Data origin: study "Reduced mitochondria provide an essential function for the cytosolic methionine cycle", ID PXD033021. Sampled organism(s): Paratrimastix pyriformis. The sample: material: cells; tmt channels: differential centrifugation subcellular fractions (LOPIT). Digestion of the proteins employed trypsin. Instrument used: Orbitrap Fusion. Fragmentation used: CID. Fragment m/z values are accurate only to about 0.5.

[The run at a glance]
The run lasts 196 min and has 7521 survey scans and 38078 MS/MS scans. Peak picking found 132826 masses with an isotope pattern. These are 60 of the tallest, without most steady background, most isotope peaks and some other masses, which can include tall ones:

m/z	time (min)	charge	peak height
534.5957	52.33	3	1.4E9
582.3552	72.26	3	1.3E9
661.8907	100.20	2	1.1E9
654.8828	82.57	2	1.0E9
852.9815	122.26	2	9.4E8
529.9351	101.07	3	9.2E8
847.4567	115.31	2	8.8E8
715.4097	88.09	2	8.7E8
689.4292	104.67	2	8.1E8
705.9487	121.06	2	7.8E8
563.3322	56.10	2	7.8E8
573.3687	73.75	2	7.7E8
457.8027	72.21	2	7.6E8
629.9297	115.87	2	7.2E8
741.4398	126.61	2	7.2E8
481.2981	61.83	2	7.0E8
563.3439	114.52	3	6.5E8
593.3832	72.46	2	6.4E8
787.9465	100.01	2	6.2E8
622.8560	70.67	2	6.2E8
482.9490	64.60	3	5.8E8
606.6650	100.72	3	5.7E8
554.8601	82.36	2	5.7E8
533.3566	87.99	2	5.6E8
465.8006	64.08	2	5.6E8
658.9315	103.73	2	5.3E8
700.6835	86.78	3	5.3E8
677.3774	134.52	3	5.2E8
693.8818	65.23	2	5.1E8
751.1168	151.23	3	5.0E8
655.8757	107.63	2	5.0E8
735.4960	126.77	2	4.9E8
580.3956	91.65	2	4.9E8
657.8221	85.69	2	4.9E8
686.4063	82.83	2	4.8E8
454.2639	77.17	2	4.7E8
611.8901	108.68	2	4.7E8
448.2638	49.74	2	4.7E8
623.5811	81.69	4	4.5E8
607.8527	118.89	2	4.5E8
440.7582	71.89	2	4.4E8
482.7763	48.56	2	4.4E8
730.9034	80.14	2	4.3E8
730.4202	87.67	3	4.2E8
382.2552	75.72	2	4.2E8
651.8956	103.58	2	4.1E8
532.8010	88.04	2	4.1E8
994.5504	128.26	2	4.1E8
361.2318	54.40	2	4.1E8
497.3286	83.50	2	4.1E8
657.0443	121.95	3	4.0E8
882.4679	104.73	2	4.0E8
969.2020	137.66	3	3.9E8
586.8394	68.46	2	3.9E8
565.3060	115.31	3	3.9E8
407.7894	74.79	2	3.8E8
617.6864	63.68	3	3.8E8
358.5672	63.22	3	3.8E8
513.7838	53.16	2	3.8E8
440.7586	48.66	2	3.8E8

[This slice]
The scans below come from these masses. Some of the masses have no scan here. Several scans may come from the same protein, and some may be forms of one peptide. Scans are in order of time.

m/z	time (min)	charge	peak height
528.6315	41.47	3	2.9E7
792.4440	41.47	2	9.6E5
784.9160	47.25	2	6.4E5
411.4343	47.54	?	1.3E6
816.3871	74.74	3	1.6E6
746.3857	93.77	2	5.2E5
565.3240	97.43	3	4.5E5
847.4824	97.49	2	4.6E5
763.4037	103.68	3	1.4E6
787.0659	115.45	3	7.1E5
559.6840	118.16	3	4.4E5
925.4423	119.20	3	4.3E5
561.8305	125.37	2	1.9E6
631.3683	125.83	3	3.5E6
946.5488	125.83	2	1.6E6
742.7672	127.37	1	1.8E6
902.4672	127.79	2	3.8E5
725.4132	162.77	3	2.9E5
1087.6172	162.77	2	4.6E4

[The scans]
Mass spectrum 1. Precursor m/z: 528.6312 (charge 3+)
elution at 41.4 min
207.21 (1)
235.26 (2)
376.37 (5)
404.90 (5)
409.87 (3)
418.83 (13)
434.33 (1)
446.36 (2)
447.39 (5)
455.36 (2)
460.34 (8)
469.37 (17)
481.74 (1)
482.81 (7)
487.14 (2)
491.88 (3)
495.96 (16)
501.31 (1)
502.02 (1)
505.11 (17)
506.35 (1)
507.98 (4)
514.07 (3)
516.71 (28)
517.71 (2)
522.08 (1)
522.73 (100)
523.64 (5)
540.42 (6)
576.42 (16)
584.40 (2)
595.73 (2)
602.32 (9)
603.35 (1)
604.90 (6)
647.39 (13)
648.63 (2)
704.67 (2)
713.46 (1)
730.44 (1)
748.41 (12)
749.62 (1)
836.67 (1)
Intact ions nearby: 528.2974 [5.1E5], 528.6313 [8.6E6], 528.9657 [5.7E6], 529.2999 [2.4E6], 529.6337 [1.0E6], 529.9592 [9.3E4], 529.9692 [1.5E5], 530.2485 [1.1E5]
Proposed peptides:
1. (tmt)-EAATPHTAAEK(tmt) - high
Protein: Stress-associated endoplasmic reticulum protein (PAPYR_1348, A0ABQ8UVM4)
Annotation: y1 376.37, y3 576.42, y4 647.39, y5 748.41, y7 2+ 491.88, b4 602.32, b6 2+ 418.83, b7 2+ 469.37, b8 2+ 505.11, b9 2+ 540.42, y7-H2O 2+ 482.81, b4-H2O 584.40, b7-H2O 2+ 460.34, b8-H2O 2+ 495.96, p-H2O 3+ 522.73, b4 13C 603.35

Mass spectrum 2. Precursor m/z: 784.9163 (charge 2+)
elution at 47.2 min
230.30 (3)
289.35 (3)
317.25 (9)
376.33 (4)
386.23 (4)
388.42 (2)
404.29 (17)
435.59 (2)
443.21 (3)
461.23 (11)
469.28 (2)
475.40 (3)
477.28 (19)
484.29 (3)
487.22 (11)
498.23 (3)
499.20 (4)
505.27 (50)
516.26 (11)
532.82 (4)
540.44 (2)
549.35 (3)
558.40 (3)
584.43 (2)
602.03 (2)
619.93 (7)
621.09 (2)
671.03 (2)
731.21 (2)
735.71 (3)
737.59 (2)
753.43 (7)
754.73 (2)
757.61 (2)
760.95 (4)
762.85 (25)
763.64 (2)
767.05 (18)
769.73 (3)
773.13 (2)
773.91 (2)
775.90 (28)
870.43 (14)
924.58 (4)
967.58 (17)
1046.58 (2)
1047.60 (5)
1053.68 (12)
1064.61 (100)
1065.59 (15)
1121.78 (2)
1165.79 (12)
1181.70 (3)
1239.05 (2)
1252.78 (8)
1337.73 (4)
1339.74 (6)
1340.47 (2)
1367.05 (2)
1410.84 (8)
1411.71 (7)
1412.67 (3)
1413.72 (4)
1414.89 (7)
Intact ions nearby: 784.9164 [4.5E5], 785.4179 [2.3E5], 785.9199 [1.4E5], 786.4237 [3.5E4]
Proposed peptides:
1. (tmt)-SSTPPPGAEQGVGR - very high
Protein: Uncharacterized protein (PAPYR_5597, A0ABQ8UHE3)
Annotation: y4 388.42, y5 516.26, y9 870.43, y10 967.58, y10 2+ 484.29, y11 1064.61, y11 2+ 532.82, y12 1165.79, y13 1252.78, b1 317.25, b2 404.29, b3 505.27, b8 924.58, b9 1053.68, b10 1181.70, b12 1337.73, y5-H2O 498.23, y5-NH3 499.20, y11-H2O 1046.58, y11-NH3 1047.60, b2-H2O 386.23, b3-H2O 487.22, b4-H2O 584.43, a1 289.35, a2 376.33, a3 477.28, p-H2O 2+ 775.90, y11 13C 1065.59

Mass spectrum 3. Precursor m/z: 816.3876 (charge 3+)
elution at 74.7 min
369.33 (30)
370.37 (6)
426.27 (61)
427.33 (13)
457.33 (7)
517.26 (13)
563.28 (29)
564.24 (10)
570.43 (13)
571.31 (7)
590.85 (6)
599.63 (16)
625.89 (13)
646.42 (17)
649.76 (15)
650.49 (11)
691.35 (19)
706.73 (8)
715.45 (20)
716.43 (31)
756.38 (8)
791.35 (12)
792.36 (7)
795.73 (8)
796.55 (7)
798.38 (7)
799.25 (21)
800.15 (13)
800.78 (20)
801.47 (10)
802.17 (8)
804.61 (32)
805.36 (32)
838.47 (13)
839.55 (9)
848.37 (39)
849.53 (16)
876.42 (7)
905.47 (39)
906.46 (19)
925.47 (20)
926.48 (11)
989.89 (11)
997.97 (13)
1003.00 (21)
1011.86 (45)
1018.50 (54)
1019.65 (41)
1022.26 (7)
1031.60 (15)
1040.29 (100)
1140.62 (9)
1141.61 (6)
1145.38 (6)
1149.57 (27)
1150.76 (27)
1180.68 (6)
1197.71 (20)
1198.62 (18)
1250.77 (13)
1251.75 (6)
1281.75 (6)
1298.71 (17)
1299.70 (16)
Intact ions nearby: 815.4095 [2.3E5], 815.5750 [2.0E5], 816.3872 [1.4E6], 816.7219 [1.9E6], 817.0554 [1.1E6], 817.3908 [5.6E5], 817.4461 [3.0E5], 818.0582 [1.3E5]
Proposed peptides:
1. (tmt)-GTEESDGLMTGTNSFQHGPPR - very high
Protein: Uncharacterized protein (PAPYR_1050, A0ABQ8UTF4)
Annotation: y3 369.33, y4 426.27, y5 563.28, y6 691.35, y7 838.47, y8 925.47, y10 1140.62, y11 1197.71, y11 2+ 599.63, y12 1298.71, y12 2+ 649.76, y15 2+ 800.78, b3 517.26, b4 646.42, b6 848.37, b7 905.47, b8 1018.50, b9 1149.57, b10 2+ 625.89, b14 2+ 805.36, b17 2+ 1011.86, b18 2+ 1040.29, y11-NH3 1180.68, y13 2+ or b5-H2O 715.45, y3 13C 370.37, y4 13C 427.33, y5 13C 564.24, b6 13C 849.53, b7 13C 906.46, y8 13C 926.48, b8 13C 1019.65, y10 13C 1141.61, y11 13C 1198.62, y12 13C 1299.70

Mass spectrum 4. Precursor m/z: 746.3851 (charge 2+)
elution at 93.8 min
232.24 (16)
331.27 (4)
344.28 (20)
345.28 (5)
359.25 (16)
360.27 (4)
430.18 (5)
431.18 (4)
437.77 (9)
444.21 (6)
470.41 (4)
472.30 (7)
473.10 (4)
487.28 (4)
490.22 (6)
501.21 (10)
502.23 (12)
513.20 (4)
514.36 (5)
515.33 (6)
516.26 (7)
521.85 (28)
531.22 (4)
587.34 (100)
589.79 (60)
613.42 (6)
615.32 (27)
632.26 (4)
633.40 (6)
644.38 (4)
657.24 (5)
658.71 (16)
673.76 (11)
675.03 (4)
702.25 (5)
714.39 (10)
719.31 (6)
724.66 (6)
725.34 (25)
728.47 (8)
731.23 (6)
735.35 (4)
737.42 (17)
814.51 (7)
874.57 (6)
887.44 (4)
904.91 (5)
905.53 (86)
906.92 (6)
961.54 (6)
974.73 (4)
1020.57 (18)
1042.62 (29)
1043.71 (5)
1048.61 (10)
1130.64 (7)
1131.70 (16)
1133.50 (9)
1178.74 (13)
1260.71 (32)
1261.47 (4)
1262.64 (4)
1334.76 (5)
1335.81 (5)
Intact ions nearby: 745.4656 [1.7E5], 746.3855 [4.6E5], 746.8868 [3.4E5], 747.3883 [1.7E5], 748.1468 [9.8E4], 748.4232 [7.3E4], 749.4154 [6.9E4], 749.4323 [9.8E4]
Proposed peptides:
1. (tmt)-EIN(deam)GVAFSPDGR - very high
Protein: WD40 repeat (PAPYR_7500, A0ABQ8UCV6)
Annotation: y2 232.24, y5 531.22, y9 905.53, y10 1020.57, y11 1133.50, b1 359.25, b2 472.30, b3 587.34, b4 644.38, b6 814.51, b7 961.54, b8 1048.61, b10 1260.71, y5-H2O 513.20, y5-NH3 514.36, y9-H2O 887.44, b5-H2O 725.34, a1 331.27, p-H2O 2+ 737.42, b1 13C 360.27

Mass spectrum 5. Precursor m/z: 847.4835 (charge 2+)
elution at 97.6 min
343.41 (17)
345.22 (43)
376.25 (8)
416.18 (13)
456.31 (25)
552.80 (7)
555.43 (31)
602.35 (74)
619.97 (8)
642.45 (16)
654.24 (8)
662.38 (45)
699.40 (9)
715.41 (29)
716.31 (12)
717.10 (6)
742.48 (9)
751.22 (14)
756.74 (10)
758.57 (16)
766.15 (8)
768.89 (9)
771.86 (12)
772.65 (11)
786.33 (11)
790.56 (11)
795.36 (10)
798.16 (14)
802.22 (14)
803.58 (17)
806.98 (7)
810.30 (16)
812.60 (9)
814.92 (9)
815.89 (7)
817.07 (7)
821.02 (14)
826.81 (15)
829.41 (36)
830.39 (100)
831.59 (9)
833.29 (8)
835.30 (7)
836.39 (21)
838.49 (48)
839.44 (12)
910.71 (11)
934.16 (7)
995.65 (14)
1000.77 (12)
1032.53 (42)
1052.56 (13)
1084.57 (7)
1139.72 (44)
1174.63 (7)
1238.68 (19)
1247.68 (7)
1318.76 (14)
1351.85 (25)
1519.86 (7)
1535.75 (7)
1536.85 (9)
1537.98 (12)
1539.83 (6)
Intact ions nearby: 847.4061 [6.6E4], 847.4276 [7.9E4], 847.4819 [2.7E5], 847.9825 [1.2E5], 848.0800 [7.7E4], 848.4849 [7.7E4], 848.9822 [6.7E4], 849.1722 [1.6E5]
Proposed peptides:
1. (tmt)-LLVSGSMDTNAK(tmt) - very high
Protein: WD40 repeat (PAPYR_7500, A0ABQ8UCV6)
Annotation: y1 376.25, y4 662.38, y7 995.65, y8 1052.56, y9 1139.72, y10 1238.68, y10 2+ 619.97, y11 1351.85, b1 343.41, b2 456.31, b3 555.43, b4 642.45, b5 699.40, b6 786.33, b8 1032.53, b10 1247.68, b11 1318.76, a6 758.57, p-H2O 2+ 838.49

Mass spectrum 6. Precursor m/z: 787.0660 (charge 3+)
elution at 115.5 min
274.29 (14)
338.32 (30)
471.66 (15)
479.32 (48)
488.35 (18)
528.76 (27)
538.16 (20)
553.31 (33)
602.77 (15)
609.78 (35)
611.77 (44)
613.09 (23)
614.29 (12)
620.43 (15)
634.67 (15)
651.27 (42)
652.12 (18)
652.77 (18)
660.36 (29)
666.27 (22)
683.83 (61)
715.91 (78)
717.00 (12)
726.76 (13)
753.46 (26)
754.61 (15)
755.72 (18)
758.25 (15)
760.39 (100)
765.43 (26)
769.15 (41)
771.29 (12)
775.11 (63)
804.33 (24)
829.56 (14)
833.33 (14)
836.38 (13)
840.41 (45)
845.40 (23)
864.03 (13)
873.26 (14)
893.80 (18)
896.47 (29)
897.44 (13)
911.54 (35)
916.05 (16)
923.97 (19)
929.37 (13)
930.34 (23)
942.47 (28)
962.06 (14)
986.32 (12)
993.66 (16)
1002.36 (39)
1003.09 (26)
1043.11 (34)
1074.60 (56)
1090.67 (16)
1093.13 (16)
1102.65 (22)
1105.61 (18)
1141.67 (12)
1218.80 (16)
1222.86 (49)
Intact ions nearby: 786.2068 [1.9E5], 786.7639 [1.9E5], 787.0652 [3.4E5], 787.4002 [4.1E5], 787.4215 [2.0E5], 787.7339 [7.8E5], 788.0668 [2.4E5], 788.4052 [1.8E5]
Proposed peptides:
1. (tmt)-EQPNMLYITEASTNTVYR - high
Protein: Lactonase drp35 (PAPYR_3758, A0ABQ8UNK1)
Annotation: y2 338.32, y4 538.16, y6 753.46, y7 840.41, y8 911.54, y10 1141.67, b5 829.56, b6 942.47, b7 1105.61, b8 1218.80, b9 2+ 660.36, b11 2+ 760.39, b12 2+ 804.33, b15 2+ 962.06, b17 2+ 1093.13, b10-H2O 2+ 715.91, y6 13C 754.61

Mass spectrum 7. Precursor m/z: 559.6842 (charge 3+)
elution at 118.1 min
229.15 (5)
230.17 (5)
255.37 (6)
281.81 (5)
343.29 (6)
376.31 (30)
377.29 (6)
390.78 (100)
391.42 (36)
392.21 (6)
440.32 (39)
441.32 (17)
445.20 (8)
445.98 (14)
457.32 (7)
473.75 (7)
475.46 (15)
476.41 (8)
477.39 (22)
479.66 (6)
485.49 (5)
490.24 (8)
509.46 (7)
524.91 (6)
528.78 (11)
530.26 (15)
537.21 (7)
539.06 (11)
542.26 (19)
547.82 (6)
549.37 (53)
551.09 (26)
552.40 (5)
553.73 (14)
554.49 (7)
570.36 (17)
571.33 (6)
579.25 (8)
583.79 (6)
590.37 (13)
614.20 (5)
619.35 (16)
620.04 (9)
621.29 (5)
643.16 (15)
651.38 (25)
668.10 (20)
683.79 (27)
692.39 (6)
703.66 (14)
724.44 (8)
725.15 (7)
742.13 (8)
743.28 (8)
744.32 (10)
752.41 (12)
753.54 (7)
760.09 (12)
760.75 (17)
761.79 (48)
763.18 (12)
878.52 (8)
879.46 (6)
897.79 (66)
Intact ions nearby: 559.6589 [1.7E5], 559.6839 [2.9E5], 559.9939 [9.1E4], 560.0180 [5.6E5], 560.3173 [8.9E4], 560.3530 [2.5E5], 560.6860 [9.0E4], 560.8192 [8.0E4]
Proposed peptides:
1. (tmt)-LGGLIVDALRPAPR - very high
Protein: BRCT domain-containing protein (PAPYR_2263, A0ABQ8UPY6)
Annotation: y4 440.32, y7 2+ 390.78, y13 3+ 445.98, b3 457.32, b4 570.36, b7 897.79, b12 2+ 703.66, b13 2+ 752.41, b4-H2O 552.40, y13 2+ or b11 2+ 668.10, b4 13C 571.33

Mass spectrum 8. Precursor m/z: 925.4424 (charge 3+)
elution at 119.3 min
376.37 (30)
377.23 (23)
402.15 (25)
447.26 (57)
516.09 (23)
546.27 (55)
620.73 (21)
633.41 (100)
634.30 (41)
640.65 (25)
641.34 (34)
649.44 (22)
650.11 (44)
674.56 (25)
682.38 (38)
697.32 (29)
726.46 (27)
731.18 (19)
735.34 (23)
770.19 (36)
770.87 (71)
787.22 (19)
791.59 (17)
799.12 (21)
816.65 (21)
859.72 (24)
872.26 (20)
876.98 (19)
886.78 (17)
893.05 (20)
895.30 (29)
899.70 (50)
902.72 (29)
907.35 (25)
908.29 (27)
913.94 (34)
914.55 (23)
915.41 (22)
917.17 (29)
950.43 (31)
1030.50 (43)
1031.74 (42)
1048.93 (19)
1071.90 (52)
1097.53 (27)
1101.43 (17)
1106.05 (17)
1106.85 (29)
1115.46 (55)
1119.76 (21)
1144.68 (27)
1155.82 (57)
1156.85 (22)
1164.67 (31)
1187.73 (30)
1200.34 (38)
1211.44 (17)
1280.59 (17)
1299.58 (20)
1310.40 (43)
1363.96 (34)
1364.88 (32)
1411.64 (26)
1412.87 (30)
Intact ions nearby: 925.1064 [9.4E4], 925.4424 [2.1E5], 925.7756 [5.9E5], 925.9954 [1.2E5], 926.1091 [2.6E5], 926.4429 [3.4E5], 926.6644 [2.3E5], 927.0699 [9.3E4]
Proposed peptides:
1. (tmt)-GDNNC(cam)C(cam)FNSIGYLMEHSVAK(tmt) - very high
Protein: Ubiquitin thioesterase OTU1 (PAPYR_8426, A0ABQ8UAQ2)
Annotation: y1 376.37, y2 447.26, y3 546.27, y4 633.41, y6 899.70, y7 1030.50, y10 1363.96, y10 2+ 682.38, b2 402.15, b6 950.43, b7 1097.53, b8 1211.44, b10 1411.64, b12 2+ 816.65, b16 2+ 1071.90, b17 2+ 1115.46, b18 2+ 1164.67, b19 2+ 1200.34, b9-H2O 1280.59, b10-H2O 2+ 697.32, b17-H2O 2+ 1106.05, y4 13C 634.30, y10 13C 1364.88

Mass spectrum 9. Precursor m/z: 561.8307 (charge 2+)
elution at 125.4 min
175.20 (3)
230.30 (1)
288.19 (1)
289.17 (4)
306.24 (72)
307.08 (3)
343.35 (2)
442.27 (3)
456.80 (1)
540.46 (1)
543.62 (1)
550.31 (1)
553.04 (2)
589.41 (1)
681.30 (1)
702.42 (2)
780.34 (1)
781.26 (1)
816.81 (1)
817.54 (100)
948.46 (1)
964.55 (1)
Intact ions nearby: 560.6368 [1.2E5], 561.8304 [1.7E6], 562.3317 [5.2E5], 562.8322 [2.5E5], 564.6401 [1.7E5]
Proposed peptides:
1. (tmt)-LVFLDMR - very high
Protein: Uncharacterized protein (PAPYR_5597, A0ABQ8UHE3)
Annotation: y1 175.20, y2 306.24, b2 442.27, b4 702.42, b5 817.54, y2-NH3 289.17, p-H2O 2+ 553.04

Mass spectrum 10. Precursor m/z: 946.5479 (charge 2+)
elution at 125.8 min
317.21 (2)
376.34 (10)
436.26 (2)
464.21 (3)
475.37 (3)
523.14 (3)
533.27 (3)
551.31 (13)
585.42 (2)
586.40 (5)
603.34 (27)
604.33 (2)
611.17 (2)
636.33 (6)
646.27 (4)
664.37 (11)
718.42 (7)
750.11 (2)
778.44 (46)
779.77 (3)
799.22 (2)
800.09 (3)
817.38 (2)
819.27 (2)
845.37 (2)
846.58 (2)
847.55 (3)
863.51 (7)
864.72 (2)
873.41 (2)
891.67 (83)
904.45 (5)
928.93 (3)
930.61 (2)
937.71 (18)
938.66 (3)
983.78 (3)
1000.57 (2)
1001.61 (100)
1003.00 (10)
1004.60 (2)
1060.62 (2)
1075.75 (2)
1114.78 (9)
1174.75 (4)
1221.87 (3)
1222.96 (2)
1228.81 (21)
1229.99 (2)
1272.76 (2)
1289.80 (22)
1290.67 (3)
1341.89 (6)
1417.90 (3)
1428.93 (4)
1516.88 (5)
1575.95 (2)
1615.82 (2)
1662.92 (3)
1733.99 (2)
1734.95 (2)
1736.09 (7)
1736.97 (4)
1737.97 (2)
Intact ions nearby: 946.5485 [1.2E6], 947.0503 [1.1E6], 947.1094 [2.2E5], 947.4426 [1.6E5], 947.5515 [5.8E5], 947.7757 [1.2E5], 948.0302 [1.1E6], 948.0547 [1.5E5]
Proposed peptides:
1. (tmt)-SFSINIPSVDQVK(tmt) - very high
Protein: Flavin reductase family protein (PAPYR_2891, A0ABQ8UPC1)
Annotation: y1 376.34, y2 475.37, y3 603.34, y4 718.42, y6 904.45, y7 1001.61, y8 1114.78, y9 1228.81, y10 1341.89, y11 1428.93, y12 1575.95, b1 317.21, b2 464.21, b3 551.31, b4 664.37, b5 778.44, b6 891.67, b8 1075.75, b9 1174.75, b10 1289.80, b11 1417.90, b12 1516.88, y3-H2O 585.42, y3-NH3 586.40, b3-H2O 533.27, b10-NH3 1272.76, a2 436.26, a6 863.51, p-H2O 2+ 937.71, y3 13C 604.33, y9 13C 1229.99, b10 13C 1290.67

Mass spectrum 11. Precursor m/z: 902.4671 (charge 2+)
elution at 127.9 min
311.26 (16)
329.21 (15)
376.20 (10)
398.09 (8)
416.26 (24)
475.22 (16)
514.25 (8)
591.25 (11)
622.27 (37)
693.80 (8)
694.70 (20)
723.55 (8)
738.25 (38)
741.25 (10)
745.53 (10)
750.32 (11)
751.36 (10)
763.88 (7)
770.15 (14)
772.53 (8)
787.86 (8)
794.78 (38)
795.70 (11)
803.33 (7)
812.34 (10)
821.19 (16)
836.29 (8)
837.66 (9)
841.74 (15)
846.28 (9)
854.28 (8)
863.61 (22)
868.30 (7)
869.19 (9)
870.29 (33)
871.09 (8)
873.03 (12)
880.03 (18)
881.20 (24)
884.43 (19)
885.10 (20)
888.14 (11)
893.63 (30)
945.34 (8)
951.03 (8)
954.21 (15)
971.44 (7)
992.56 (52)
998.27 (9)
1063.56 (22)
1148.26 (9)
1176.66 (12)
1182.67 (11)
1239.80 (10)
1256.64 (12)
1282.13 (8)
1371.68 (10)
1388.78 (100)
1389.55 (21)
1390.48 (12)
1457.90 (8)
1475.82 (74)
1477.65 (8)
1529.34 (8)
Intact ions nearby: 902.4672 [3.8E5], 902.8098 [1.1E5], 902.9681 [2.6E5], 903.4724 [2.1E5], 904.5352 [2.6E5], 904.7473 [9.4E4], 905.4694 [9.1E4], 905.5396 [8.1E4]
Proposed peptides:
1. NTISPDLAEQIFQATR - very high
Protein: Polymerase nucleotidyl transferase domain-containing protein (PAPYR_3392, A0ABQ8UMG3)
Annotation: y4 475.22, y5 622.27, y7 863.61, y8 992.56, y9 1063.56, y10 1176.66, y12 1388.78, y13 1475.82, y13 2+ 738.25, y14 2+ 794.78, b3 329.21, b4 416.26, b8 812.34, b11 1182.67, y12-NH3 1371.68, b3-H2O 311.26, b7-H2O 723.55, p-H2O 2+ 893.63

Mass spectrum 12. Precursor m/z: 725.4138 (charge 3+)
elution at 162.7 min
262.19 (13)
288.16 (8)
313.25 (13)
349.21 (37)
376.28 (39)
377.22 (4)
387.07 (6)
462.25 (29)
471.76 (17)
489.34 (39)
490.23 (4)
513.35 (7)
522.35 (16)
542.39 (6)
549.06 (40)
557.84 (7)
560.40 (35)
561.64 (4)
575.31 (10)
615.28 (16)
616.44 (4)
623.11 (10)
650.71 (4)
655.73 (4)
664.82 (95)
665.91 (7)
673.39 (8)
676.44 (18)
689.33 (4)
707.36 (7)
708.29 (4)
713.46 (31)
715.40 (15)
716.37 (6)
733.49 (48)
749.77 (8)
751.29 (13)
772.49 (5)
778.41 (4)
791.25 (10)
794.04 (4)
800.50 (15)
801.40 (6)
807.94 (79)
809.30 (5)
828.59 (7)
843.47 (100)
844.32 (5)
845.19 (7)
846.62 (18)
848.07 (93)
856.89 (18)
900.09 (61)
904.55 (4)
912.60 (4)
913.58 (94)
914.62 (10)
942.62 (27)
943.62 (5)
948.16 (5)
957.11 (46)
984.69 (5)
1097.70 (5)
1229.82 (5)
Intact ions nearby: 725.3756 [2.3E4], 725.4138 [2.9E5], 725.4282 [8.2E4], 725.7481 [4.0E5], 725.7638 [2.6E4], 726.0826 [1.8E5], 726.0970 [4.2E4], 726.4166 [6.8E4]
Proposed peptides:
1. (tmt)-QIETAAVTADVLGTLLSSR - very high
Protein: WD40 repeat (PAPYR_7500, A0ABQ8UCV6)
Annotation: y2 262.19, y3 349.21, y4 462.25, y5 575.31, y6 676.44, y7 733.49, y8 846.62, b5 772.49, b6 843.47, b7 942.62, b7 2+ 471.76, b10 1229.82, b10 2+ 615.28, b11 2+ 664.82, b14 2+ 800.50, b15 2+ 856.89, b16 2+ 913.58, b17 2+ 957.11, y7-H2O 715.40, y8-H2O 828.59, b9-NH3 1097.70, b9-H2O 2+ 549.06, b15-H2O 2+ 848.07, b16-H2O 2+ 904.55, b17-H2O 2+ 948.16, a4 673.39, y7-H2O 13C 716.37, b6 13C 844.32, b7 13C 943.62

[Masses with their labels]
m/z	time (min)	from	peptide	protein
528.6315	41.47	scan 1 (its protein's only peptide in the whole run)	(tmt)-EAATPHTAAEK(tmt)	Stress-associated endoplasmic reticulum protein (A0ABQ8UVM4) (rests on one peptide)
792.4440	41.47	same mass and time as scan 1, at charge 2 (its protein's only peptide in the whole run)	(tmt)-EAATPHTAAEK(tmt)	Stress-associated endoplasmic reticulum protein (A0ABQ8UVM4) (rests on one peptide)
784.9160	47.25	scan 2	(tmt)-SSTPPPGAEQGVGR	Uncharacterized protein (A0ABQ8UHE3)
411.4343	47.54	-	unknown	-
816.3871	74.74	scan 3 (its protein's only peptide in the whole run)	(tmt)-GTEESDGLMTGTNSFQHGPPR	Uncharacterized protein (A0ABQ8UTF4) (rests on one peptide)
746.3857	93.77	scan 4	(tmt)-EIN(deam)GVAFSPDGR	WD40 repeat (A0ABQ8UCV6)
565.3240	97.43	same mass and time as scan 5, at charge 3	(tmt)-LLVSGSMDTNAK(tmt)	WD40 repeat (A0ABQ8UCV6)
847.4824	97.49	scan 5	(tmt)-LLVSGSMDTNAK(tmt)	WD40 repeat (A0ABQ8UCV6)
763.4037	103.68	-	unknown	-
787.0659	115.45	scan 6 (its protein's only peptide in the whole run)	(tmt)-EQPNMLYITEASTNTVYR	Lactonase drp35 (A0ABQ8UNK1) (rests on one peptide)
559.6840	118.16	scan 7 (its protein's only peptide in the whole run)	(tmt)-LGGLIVDALRPAPR	BRCT domain-containing protein (A0ABQ8UPY6) (rests on one peptide)
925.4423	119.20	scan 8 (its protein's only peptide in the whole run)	(tmt)-GDNNC(cam)C(cam)FNSIGYLMEHSVAK(tmt)	Ubiquitin thioesterase OTU1 (A0ABQ8UAQ2) (rests on one peptide)
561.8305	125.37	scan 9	(tmt)-LVFLDMR	Uncharacterized protein (A0ABQ8UHE3)
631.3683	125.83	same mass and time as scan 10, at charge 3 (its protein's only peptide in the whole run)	(tmt)-SFSINIPSVDQVK(tmt)	Flavin reductase family protein (A0ABQ8UPC1) (rests on one peptide)
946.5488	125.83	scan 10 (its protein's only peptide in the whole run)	(tmt)-SFSINIPSVDQVK(tmt)	Flavin reductase family protein (A0ABQ8UPC1) (rests on one peptide)
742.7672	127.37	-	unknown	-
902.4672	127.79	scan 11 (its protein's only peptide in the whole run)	NTISPDLAEQIFQATR	Polymerase nucleotidyl transferase domain-containing protein (A0ABQ8UMG3) (rests on one peptide)
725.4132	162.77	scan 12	(tmt)-QIETAAVTADVLGTLLSSR	WD40 repeat (A0ABQ8UCV6)
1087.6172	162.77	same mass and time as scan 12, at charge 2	(tmt)-QIETAAVTADVLGTLLSSR	WD40 repeat (A0ABQ8UCV6)

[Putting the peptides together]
- Scans 2 and 9: 2 peptides of Uncharacterized protein (PAPYR_5597, A0ABQ8UHE3). These scans cover residues 332-345 and 372-378 of its 460 residues.
- Scans 4, 5 and 12: 3 peptides of WD40 repeat (PAPYR_7500, A0ABQ8UCV6). These scans cover residues 122-133, 152-163 and 601-619 of its 737 residues.